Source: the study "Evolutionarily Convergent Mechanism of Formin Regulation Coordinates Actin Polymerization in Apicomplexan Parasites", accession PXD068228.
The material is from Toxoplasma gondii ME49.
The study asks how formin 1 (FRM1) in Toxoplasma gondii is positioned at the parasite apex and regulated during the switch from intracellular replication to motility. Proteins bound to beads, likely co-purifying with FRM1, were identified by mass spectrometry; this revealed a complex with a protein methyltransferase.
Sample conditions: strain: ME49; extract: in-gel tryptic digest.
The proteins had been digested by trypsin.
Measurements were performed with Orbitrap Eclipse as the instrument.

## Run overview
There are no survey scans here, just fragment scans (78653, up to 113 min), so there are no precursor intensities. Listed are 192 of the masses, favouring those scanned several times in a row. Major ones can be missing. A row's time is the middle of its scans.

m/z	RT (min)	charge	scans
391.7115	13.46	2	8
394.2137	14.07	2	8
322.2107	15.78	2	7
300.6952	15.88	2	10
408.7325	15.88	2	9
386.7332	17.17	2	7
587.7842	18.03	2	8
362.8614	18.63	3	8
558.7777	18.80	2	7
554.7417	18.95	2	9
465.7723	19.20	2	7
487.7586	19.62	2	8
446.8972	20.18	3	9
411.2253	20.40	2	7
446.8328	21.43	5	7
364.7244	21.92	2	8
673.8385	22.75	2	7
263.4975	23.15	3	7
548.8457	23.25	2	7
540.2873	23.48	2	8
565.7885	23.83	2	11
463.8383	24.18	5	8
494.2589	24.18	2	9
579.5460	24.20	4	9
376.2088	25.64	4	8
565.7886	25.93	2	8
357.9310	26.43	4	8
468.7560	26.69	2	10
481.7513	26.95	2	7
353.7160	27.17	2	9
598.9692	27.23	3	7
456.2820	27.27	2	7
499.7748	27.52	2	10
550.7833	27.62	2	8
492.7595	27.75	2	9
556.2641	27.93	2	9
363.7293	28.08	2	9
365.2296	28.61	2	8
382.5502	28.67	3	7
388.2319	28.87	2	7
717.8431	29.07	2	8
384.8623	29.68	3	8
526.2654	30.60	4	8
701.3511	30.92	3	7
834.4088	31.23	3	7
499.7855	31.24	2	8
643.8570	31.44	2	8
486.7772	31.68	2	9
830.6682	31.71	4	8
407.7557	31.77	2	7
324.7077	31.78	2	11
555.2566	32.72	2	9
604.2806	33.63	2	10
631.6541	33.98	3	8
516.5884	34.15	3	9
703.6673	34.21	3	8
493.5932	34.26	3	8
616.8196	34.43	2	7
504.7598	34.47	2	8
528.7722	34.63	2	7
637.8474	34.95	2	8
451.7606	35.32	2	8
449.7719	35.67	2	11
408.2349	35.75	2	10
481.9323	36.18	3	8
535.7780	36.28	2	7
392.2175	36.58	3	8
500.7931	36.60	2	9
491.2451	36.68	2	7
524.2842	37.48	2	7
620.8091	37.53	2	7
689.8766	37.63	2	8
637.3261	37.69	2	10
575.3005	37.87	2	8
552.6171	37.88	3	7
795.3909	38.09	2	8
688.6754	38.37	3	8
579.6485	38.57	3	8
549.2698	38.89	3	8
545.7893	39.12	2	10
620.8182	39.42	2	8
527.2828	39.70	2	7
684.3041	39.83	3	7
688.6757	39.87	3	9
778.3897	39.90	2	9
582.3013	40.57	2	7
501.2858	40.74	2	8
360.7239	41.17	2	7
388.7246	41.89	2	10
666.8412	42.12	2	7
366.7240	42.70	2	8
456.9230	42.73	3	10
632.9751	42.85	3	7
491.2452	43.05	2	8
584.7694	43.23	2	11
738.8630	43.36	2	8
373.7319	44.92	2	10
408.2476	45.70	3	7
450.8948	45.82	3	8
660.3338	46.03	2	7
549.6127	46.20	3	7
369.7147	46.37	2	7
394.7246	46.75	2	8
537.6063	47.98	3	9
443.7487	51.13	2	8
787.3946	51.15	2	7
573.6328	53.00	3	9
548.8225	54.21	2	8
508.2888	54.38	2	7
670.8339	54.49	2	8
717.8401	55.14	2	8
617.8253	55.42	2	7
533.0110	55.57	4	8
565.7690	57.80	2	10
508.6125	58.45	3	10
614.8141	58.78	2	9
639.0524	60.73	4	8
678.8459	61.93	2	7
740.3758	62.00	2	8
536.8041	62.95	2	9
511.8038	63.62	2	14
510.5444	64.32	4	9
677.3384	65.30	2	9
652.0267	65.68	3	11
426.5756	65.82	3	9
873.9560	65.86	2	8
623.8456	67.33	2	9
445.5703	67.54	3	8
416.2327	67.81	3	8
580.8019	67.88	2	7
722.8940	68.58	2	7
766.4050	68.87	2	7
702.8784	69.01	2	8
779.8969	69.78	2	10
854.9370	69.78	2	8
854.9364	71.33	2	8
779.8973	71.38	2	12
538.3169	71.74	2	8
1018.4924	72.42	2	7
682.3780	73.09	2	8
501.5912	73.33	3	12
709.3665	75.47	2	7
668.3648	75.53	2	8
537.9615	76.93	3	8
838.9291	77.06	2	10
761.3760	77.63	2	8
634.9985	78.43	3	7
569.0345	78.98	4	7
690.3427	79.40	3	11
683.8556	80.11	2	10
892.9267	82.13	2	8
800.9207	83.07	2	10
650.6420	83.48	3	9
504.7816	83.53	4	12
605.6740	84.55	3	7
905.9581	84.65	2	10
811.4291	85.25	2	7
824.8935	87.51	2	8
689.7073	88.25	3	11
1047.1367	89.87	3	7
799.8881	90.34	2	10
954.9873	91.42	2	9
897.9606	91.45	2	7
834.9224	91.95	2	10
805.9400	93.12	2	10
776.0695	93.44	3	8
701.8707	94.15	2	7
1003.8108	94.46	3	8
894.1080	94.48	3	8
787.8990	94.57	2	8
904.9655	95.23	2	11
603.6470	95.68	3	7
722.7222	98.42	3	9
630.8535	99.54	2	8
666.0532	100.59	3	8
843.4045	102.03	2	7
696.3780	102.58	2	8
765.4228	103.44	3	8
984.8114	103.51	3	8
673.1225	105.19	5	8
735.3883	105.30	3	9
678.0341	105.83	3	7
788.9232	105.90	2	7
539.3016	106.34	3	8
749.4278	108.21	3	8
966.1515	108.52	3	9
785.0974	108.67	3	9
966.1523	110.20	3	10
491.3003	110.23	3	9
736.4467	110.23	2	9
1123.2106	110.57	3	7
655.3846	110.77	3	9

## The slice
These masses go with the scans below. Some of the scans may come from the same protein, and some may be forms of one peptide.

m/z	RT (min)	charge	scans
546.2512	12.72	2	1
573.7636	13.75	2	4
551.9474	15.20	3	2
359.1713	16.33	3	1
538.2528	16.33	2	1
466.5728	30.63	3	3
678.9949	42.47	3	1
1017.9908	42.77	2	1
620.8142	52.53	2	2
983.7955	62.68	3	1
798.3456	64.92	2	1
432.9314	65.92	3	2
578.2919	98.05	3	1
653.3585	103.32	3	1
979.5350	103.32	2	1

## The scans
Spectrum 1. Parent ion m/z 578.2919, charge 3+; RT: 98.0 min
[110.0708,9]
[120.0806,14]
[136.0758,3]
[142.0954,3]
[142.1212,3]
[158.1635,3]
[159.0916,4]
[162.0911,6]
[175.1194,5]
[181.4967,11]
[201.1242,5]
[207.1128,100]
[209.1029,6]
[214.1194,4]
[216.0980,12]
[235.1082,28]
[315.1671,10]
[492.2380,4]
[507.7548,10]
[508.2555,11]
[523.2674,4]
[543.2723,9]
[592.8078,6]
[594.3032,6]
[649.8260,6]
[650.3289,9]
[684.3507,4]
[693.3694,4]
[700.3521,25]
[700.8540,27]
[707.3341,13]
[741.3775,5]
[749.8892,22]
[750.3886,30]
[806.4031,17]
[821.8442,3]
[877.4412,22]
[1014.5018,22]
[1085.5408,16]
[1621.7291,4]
Annotated peaks:
* 110.0708 = imm(H)
* 120.0806 = imm(F)
* 159.0916 = imm(W)
* 175.1194 = y1
* 201.1242 = internal VT
* 207.1128 = a2
* 209.1029 = internal AH
* 214.1194 = internal NV
* 216.0980 = internal TN
* 235.1082 = b2
* 315.1671 = internal VTN
* 492.2380 = y3
* 507.7548 = y8^2
* 508.2555 = y8^2+i
* 543.2723 = y9^2
* 592.8078 = y10^2
* 649.8260 = y11^2
* 650.3289 = y11^2+i
* 700.3521 = y12^2
* 700.8540 = y12^2+i
* 707.3341 = y5
* 741.3775 = y13-NH3^2
* 749.8892 = y13^2
* 750.3886 = y13^2+i
* 806.4031 = y6
* 877.4412 = y7
* 1014.5018 = y8
* 1085.5408 = y9
Best hit: SFVTNVAHAVQSMWR, 99%

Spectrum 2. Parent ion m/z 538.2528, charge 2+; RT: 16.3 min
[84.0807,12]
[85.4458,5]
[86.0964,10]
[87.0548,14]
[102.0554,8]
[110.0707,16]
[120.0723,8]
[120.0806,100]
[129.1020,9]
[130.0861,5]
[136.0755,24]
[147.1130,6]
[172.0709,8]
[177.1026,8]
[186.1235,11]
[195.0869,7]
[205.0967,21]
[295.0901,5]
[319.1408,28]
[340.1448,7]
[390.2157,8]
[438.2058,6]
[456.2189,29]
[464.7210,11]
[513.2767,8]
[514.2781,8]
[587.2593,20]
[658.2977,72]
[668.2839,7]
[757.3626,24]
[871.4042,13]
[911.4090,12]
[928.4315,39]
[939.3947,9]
Annotated peaks:
* 84.0807 = imm(K-NH3)
* 87.0548 = imm(N)
* 110.0707 = imm(H)
* 120.0806 = imm(F)
* 129.1020 = y1-H2O
* 130.0861 = y1-NH3
* 147.1130 = y1
* 172.0709 = internal GN
* 177.1026 = a2
* 195.0869 = internal HG
* 205.0967 = b2
* 319.1408 = b3
* 340.1448 = internal AMH
* 438.2058 = y4-H2O
* 456.2189 = y4
* 464.7210 = y9^2
* 587.2593 = y5
* 658.2977 = y6
* 757.3626 = y7
* 871.4042 = y8
* 911.4090 = y9-NH3
* 928.4315 = y9
Best hit: FGNVAMHGDK, 99%

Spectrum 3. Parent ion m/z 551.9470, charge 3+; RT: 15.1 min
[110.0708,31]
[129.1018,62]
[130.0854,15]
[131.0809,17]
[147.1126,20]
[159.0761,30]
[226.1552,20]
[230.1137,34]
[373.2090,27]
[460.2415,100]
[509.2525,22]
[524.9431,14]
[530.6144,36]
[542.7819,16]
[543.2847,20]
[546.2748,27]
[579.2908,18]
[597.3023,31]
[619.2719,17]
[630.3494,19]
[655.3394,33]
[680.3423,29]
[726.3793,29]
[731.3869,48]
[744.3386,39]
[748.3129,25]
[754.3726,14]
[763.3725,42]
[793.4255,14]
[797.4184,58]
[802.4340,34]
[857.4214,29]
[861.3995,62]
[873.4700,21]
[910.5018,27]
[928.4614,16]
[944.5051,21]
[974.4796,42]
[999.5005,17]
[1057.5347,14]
Annotated peaks:
* 110.0708 = imm(H)
* 129.1018 = y1-H2O
* 130.0854 = y1-NH3
* 147.1126 = y1
* 226.1552 = b2
* 230.1137 = internal TQ
* 460.2415 = y4
* 509.2525 = y14^3
* 530.6144 = precursor-CH4SO^3
* 546.2748 = precursor-NH3^3
* 579.2908 = y5-H2O
* 597.3023 = y5
* 655.3394 = b6
* 680.3423 = y6-CH4SO
* 726.3793 = b7
* 744.3386 = y6
* 754.3726 = b14^2
* 763.3725 = y14^2
* 793.4255 = y7-CH4SO
* 797.4184 = b8
* 857.4214 = y7
* 910.5018 = b9
* 928.4614 = y8
* 999.5005 = y9
* 1057.5347 = b10
Best hit: KPTQAEAALM(+15.99)HPSEK, 99%

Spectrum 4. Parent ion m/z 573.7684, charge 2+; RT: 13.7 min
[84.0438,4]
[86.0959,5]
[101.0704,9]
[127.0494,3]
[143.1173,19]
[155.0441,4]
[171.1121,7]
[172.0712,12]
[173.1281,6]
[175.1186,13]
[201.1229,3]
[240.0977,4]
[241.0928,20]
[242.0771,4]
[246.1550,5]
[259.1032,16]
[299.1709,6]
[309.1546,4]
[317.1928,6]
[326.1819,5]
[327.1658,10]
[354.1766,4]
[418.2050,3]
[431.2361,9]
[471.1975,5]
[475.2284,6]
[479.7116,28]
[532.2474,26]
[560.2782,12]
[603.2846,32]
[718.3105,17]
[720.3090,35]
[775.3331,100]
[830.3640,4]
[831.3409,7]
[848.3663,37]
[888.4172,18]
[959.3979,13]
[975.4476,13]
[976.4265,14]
Annotated peaks:
* 84.0438 = imm(E-H2O)
* 86.0959 = imm(L/I)
* 101.0704 = imm(Q)
* 143.1173 = a2
* 171.1121 = b2
* 175.1186 = y1
* 246.1550 = y2
* 299.1709 = b3
* 317.1928 = y3
* 431.2361 = y4
* 479.7116 = y8-H2O^2
* 560.2782 = y5
* 720.3090 = y6
* 830.3640 = y7-H2O
* 831.3409 = y7-NH3
* 848.3663 = y7
* 959.3979 = y8-NH3
* 976.4265 = y8
Best hit: GLQQC(+57.02)ENAAR, 99%
Looks chimeric with: GNSLGDAGGAGDR (2+), giving b2 172.0712, b3 259.1032, y4 418.2050, y5 475.2284, y6 532.2474, y7 603.2846, y8 718.3105, y9 775.3331, y10 888.4172, y11 975.4476

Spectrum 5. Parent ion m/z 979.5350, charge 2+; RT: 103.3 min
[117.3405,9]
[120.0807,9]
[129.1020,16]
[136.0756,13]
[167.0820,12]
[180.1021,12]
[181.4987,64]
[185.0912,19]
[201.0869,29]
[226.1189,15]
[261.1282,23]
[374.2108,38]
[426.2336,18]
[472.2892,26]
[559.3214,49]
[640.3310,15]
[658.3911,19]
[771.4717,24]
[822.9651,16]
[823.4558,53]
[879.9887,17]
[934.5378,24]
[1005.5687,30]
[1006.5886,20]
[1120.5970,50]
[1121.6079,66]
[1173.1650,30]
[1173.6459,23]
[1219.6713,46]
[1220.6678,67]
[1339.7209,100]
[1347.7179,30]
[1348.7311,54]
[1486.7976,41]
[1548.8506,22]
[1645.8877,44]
Annotated peaks:
* 136.0756 = imm(Y)
* 201.0869 = b2
* 426.2336 = internal PSLQ
* 472.2892 = y4
* 559.3214 = y5
* 640.3310 = internal PSLQVD
* 658.3911 = y6
* 771.4717 = y7
* 822.9651 = y15^2
* 934.5378 = y8
* 1005.5687 = y9
* 1120.5970 = y10
* 1121.6079 = y10+i
* 1219.6713 = y11
* 1220.6678 = y11+i
* 1347.7179 = y12
* 1486.7976 = b14
Best hit: AELPSLQVDAYLVSPLSR, 99%

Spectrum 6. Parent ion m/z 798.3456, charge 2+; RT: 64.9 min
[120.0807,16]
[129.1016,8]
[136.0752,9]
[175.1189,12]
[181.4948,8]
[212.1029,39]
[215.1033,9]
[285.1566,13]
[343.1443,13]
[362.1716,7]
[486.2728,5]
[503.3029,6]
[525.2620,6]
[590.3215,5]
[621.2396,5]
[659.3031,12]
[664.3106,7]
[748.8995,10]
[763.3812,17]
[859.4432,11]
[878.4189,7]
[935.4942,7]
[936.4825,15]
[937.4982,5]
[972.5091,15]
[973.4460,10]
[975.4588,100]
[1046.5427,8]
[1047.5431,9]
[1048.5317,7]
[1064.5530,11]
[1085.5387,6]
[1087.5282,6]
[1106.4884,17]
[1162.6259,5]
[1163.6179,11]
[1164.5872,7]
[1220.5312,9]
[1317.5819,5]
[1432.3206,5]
Annotated peaks:
* 136.0752 = imm(Y)
* 175.1189 = y1
* 212.1029 = internal PN
* 215.1033 = internal DV
* 343.1443 = internal PNM
* 486.2728 = y4-H2O
* 621.2396 = b5
* 659.3031 = y11^2
* 664.3106 = y5
* 763.3812 = y6
* 878.4189 = y7
* 975.4588 = y8
* 1106.4884 = y9
* 1220.5312 = y10
* 1317.5819 = y11
Best hit: YDPNMPDVC(+57.02)LTDR, 99%

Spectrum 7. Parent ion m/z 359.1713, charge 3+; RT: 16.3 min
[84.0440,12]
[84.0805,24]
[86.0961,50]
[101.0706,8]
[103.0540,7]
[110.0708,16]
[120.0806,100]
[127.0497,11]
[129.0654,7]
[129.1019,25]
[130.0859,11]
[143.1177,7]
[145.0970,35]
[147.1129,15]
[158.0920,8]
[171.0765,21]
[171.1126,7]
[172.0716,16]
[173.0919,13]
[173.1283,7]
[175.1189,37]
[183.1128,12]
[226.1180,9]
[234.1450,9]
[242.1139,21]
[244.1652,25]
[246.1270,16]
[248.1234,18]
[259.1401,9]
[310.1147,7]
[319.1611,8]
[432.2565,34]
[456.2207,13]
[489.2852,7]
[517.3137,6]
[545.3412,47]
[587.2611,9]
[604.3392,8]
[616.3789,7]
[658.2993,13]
Same neutral mass as scan 2, at another charge and at about the same time. Shared peaks include scan 2's y1, y4, y5 and y6.
Annotated peaks:
* 84.0805 = imm(K-NH3)
* 110.0708 = imm(H)
* 120.0806 = imm(F)
* 129.1019 = y1-H2O
* 130.0859 = y1-NH3
* 147.1129 = y1
* 310.1147 = internal HGD
* 319.1611 = y3
* 456.2207 = y4
* 587.2611 = y5
* 658.2993 = y6
Best hit: FGNVAMHGDK, 99%

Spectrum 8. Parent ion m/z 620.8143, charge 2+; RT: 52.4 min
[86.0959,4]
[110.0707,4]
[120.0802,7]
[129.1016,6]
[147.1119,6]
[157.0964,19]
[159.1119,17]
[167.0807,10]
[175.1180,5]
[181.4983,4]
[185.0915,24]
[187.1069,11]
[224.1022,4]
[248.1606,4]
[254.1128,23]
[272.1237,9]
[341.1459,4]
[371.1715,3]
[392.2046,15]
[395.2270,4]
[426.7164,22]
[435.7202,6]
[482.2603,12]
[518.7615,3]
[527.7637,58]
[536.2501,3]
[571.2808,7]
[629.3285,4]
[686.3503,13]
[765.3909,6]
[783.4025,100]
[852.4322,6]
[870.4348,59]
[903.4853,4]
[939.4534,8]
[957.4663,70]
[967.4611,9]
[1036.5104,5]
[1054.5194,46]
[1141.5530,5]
Annotated peaks:
* 120.0802 = imm(F)
* 129.1016 = y1-H2O
* 147.1119 = y1
* 157.0964 = internal SP-CO
* 159.1119 = a2
* 167.0807 = internal SP-H2O
* 185.0915 = internal SP
* 187.1069 = b2
* 248.1606 = y2
* 254.1128 = internal SPS-H2O
* 272.1237 = internal SPS
* 392.2046 = y7^2
* 395.2270 = y3
* 426.7164 = y8-H2O^2
* 435.7202 = y8^2
* 482.2603 = y4
* 518.7615 = y10-H2O^2
* 527.7637 = y10^2
* 536.2501 = internal PGFSF
* 571.2808 = y11^2
* 629.3285 = y5
* 686.3503 = y6
* 765.3909 = y7-H2O
* 783.4025 = y7
* 852.4322 = y8-H2O
* 870.4348 = y8
* 939.4534 = y9-H2O
* 957.4663 = y9
* 1036.5104 = y10-H2O
* 1054.5194 = y10
* 1141.5530 = y11
Best hit: VSPSSPGFSFTK, 99%

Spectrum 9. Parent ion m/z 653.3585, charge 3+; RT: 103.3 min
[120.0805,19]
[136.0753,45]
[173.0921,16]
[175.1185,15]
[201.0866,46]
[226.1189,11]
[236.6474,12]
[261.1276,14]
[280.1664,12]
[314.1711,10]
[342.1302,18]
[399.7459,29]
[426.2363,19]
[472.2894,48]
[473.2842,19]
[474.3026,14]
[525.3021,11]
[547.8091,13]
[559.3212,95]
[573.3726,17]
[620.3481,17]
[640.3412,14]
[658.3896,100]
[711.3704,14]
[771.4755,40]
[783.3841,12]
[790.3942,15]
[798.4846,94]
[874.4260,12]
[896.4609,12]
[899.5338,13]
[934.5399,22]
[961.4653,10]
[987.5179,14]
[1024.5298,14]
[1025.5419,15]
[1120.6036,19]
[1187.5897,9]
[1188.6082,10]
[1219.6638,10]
The same neutral mass as scan 5, in a different charge state and at about the same time. The peaks in common include scan 5's b2, y4, y5, y6, y7, y8, y10 and y11.
Annotated peaks:
* 136.0753 = imm(Y)
* 173.0921 = a2
* 175.1185 = y1
* 201.0866 = b2
* 236.6474 = y4^2
* 280.1664 = y5^2
* 314.1711 = b3
* 426.2363 = internal PSLQ
* 472.2894 = y4
* 525.3021 = internal PSLQV
* 559.3212 = y5
* 658.3896 = y6
* 771.4755 = y7
* 934.5399 = y8
* 1024.5298 = b10
* 1025.5419 = b10+i
* 1120.6036 = y10
* 1187.5897 = b11
* 1219.6638 = y11
Best hit: AELPSLQVDAYLVSPLSR, 99%

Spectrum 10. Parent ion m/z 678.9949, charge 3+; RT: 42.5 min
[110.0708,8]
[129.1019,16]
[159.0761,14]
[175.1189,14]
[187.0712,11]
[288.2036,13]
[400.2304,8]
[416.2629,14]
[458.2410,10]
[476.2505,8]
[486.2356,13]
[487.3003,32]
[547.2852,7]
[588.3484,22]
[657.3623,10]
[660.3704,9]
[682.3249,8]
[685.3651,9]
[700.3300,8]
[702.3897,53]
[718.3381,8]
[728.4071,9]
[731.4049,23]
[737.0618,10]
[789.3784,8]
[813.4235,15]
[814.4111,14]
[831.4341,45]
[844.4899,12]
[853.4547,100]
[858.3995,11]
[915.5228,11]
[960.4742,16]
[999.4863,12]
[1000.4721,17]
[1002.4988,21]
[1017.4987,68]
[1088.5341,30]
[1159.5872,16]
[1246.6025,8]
Annotated peaks:
* 159.0761 = b2
* 175.1189 = y1
* 187.0712 = internal GE
* 288.2036 = y2
* 416.2629 = y3
* 487.3003 = y4
* 588.3484 = y5
* 685.3651 = y6-NH3
* 700.3300 = b8-H2O
* 702.3897 = y6
* 718.3381 = b8
* 789.3784 = b9
* 813.4235 = y7-H2O
* 814.4111 = y7-NH3
* 831.4341 = y7
* 858.3995 = b10-H2O
* 960.4742 = y8
* 999.4863 = y9-H2O
* 1000.4721 = b12-H2O
* 1017.4987 = y9
* 1088.5341 = y10
* 1246.6025 = y12
Best hit: ASSSSQGLASAAGEENTAQLR, 99%

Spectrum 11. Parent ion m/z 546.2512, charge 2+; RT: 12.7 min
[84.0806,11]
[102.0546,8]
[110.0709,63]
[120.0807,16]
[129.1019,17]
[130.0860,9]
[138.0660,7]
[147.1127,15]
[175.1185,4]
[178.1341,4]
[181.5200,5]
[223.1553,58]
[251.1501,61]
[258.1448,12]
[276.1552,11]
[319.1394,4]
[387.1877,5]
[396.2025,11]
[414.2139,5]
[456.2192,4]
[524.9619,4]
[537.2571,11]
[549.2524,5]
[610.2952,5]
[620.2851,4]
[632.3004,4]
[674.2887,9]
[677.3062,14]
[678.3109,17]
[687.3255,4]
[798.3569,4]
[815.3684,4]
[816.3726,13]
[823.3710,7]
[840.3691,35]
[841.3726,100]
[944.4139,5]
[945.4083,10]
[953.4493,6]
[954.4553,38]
Relative to scan 7, this peptide measures about 16.00 Da heavier. The peaks in common include that scan's y1 and y4. Shifted by that mass: scan 7's y6 to 674.2887.
Annotated peaks:
* 84.0806 = imm(K-NH3)
* 110.0709 = imm(H)
* 120.0807 = imm(F)
* 129.1019 = y1-H2O
* 130.0860 = y1-NH3
* 147.1127 = y1
* 319.1394 = b3
* 387.1877 = y7^2
* 456.2192 = y4
* 610.2952 = y6-CH4SO
* 674.2887 = y6
* 944.4139 = y9
Best hit: FGNVAM(+15.99)HGDK, 99%
Looks chimeric with: HLYGAGSEEK (2+), giving b2 251.1501, y2 276.1552, b3 414.2139, y5 549.2524, y6 620.2851, y7 677.3062, b8 815.3684, y8 840.3691, y9 953.4493

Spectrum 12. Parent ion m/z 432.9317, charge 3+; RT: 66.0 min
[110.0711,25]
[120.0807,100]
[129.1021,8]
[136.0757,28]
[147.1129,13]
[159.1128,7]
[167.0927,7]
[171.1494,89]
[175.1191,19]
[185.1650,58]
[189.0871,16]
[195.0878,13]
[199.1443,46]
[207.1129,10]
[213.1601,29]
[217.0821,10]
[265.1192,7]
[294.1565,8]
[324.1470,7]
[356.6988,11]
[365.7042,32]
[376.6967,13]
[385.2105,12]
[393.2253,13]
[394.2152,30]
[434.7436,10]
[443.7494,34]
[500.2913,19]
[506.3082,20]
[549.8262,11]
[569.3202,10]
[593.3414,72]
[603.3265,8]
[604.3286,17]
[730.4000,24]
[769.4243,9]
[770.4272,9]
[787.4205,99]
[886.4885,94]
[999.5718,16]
Annotated peaks:
* 110.0711 = imm(H)
* 120.0807 = imm(F)
* 167.0927 = internal GH-CO
* 171.1494 = a2
* 175.1191 = y1
* 185.1650 = internal VI-CO
* 195.0878 = internal GH
* 199.1443 = b2
* 213.1601 = internal VI
* 294.1565 = internal VGH
* 356.6988 = y6-H2O^2
* 365.7042 = y6^2
* 385.2105 = y7-H2O^2
* 393.2253 = y3
* 394.2152 = y7^2
* 434.7436 = y8-H2O^2
* 443.7494 = y8^2
* 500.2913 = y9^2
* 506.3082 = y4
* 549.8262 = y10^2
* 593.3414 = y5
* 730.4000 = y6
* 787.4205 = y7
* 886.4885 = y8
* 999.5718 = y9
Best hit: VVVIVGHSIAFR, 99%

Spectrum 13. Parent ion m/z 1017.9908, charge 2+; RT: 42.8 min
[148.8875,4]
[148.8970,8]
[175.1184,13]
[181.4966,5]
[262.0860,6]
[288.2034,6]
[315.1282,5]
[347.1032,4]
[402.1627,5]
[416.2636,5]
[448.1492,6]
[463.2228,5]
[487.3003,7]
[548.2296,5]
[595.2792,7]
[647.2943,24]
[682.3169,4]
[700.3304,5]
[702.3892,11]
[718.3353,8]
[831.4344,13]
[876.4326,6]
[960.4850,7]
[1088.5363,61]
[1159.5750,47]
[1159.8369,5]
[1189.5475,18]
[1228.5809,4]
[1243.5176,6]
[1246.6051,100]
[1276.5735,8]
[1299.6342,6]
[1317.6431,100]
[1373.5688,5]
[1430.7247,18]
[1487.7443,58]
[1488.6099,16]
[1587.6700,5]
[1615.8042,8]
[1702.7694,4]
Same neutral mass as scan 10, at another charge and at about the same time. The peaks in common include that scan's y2, y3, y4, y6, y7, y8, y10 and y12.
Annotated peaks:
* 175.1184 = y1
* 288.2034 = y2
* 315.1282 = b4-H2O
* 402.1627 = b5-H2O
* 416.2636 = y3
* 487.3003 = y4
* 548.2296 = b6
* 700.3304 = b8-H2O
* 702.3892 = y6
* 718.3353 = b8
* 831.4344 = y7
* 960.4850 = y8
* 1088.5363 = y10
* 1159.5750 = y11
* 1228.5809 = y12-H2O
* 1246.6051 = y12
* 1299.6342 = y13-H2O
* 1317.6431 = y13
* 1430.7247 = y14
* 1487.7443 = y15
* 1615.8042 = y16
Best hit: ASSSSQGLASAAGEENTAQLR, 99%

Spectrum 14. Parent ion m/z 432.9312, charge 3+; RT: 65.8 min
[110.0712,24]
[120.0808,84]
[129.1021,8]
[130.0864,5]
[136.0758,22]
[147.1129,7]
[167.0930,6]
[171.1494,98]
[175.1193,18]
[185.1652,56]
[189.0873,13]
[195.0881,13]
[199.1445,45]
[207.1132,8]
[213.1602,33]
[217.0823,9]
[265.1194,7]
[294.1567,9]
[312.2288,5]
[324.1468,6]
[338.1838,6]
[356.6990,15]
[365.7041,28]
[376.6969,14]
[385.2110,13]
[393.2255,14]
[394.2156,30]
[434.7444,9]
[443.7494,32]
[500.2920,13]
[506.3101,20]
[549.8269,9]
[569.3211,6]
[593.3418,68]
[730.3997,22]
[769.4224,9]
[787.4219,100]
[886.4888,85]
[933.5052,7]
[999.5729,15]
Same precursor as scan 12 and at about the same time. Shared peaks include that scan's y6^2, y7, y7^2, y8, y8^2, y9, y9^2 and y10^2.
Annotated peaks:
* 110.0712 = imm(H)
* 120.0808 = imm(F)
* 167.0930 = internal GH-CO
* 171.1494 = a2
* 175.1193 = y1
* 185.1652 = internal VI-CO
* 195.0881 = internal GH
* 199.1445 = b2
* 213.1602 = internal VI
* 294.1567 = internal VGH
* 312.2288 = internal VVI
* 338.1838 = internal HSI
* 356.6990 = y6-H2O^2
* 365.7041 = y6^2
* 385.2110 = y7-H2O^2
* 393.2255 = y3
* 394.2156 = y7^2
* 434.7444 = y8-H2O^2
* 443.7494 = y8^2
* 500.2920 = y9^2
* 506.3101 = y4
* 549.8269 = y10^2
* 593.3418 = y5
* 730.3997 = y6
* 787.4219 = y7
* 886.4888 = y8
* 999.5729 = y9
Best hit: VVVIVGHSIAFR, 99%

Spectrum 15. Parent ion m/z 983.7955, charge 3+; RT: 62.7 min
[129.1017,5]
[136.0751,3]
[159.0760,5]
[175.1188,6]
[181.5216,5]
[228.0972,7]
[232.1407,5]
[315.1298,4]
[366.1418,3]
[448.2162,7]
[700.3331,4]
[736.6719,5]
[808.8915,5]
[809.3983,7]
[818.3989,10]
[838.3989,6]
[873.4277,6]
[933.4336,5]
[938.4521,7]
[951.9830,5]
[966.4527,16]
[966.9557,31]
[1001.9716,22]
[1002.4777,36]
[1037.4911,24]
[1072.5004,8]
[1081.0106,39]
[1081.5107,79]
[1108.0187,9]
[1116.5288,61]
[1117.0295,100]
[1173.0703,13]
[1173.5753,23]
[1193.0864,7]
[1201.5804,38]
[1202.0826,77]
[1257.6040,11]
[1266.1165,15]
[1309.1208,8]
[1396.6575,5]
Annotated peaks:
* 159.0760 = b2
* 175.1188 = y1
* 228.0972 = b3-H2O
* 232.1407 = y2
* 315.1298 = b4-H2O
* 448.2162 = y4
* 700.3331 = b8-H2O
* 818.3989 = y7
* 873.4277 = y15^2
* 933.4336 = y8
* 966.4527 = y17^2
* 966.9557 = y17^2+i
* 1001.9716 = y18^2
* 1002.4777 = y18^2+i
* 1037.4911 = y19^2
* 1072.5004 = y9-NH3
* 1081.0106 = y20^2
* 1081.5107 = y20^2+i
* 1108.0187 = y21-NH3^2
* 1116.5288 = y21^2
* 1117.0295 = y21^2+i
* 1173.0703 = y22^2
* 1173.5753 = y22^2+i
* 1201.5804 = y23^2
* 1202.0826 = y23^2+i
* 1309.1208 = y25^2
Best hit: ASSSSQGLASAAGEENTAQLRDQLESEGR, 99%

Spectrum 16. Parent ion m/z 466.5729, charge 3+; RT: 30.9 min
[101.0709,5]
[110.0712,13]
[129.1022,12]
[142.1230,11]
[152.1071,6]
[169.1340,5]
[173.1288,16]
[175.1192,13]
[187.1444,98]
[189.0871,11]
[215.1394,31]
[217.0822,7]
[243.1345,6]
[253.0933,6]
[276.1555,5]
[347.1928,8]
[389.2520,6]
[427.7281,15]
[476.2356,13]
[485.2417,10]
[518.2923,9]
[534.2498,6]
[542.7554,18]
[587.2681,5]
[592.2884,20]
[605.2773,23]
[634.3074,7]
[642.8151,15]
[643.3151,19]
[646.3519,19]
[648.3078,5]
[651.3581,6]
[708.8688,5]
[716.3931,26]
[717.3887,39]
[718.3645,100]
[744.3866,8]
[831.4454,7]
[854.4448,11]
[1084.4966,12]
Annotated peaks:
* 101.0709 = imm(Q)
* 110.0712 = imm(H)
* 175.1192 = y1
* 187.1444 = a2
* 215.1394 = b2
* 253.0933 = internal DH
* 389.2520 = y3
* 427.7281 = y7^2
* 476.2356 = y8-H2O^2
* 485.2417 = y8^2
* 518.2923 = y4
* 542.7554 = y9^2
* 592.2884 = y10^2
* 634.3074 = y11-NH3^2
* 642.8151 = y11^2
* 643.3151 = y11^2+i
* 646.3519 = y5
* 717.3887 = y6
* 854.4448 = y7
* 1084.4966 = y9
Best hit: LTVDDHAQETLR, 99%
Looks chimeric with: TLLEEAEK (2+), giving y2 276.1555, y3 347.1928, y5 605.2773, y6 718.3645, y7 831.4454

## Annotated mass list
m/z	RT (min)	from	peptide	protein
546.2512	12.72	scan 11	FGNVAM(+15.99)HGDK	Clathrin heavy chain (S8G8J0)
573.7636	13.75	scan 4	GLQQC(+57.02)ENAAR	Phosphoglycerate mutase family protein (S8GJA5)
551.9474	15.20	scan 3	KPTQAEAALM(+15.99)HPSEK	Clathrin heavy chain (S8G8J0)
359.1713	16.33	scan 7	FGNVAMHGDK	Clathrin heavy chain (S8G8J0)
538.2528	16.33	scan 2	FGNVAMHGDK	Clathrin heavy chain (S8G8J0)
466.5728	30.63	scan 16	LTVDDHAQETLR	Phosphoglycerate mutase family protein (S8GJA5)
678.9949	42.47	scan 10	ASSSSQGLASAAGEENTAQLR	Phosphoglycerate mutase family protein (S8GJA5)
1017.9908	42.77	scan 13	ASSSSQGLASAAGEENTAQLR	Phosphoglycerate mutase family protein (S8GJA5)
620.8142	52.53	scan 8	VSPSSPGFSFTK	Clathrin heavy chain (S8G8J0)
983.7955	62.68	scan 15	ASSSSQGLASAAGEENTAQLRDQLESEGR	Phosphoglycerate mutase family protein (S8GJA5)
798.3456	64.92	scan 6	YDPNMPDVC(+57.02)LTDR	Phosphoglycerate mutase family protein (S8GJA5)
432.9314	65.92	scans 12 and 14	VVVIVGHSIAFR	Phosphoglycerate mutase family protein (S8GJA5)
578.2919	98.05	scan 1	SFVTNVAHAVQSMWR	Phosphoglycerate mutase family protein (S8GJA5)
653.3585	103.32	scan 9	AELPSLQVDAYLVSPLSR	Phosphoglycerate mutase family protein (S8GJA5)
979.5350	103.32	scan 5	AELPSLQVDAYLVSPLSR	Phosphoglycerate mutase family protein (S8GJA5)

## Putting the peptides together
- Scans 1, 4, 5, 6, 9, 10, 12, 13, 14, 15 and 16: 8 peptides of Phosphoglycerate mutase family protein (TGME49_276210, S8GJA5). These scans cover residues 410-424, 491-513, 520-537, 670-710 and 785-796 of its 825 residues.
- Scans 2, 3, 7, 8 and 11: 3 peptides of Clathrin heavy chain (TGME49_290950, S8G8J0). These scans cover residues 27-36 and 63-89 of its 1731 residues.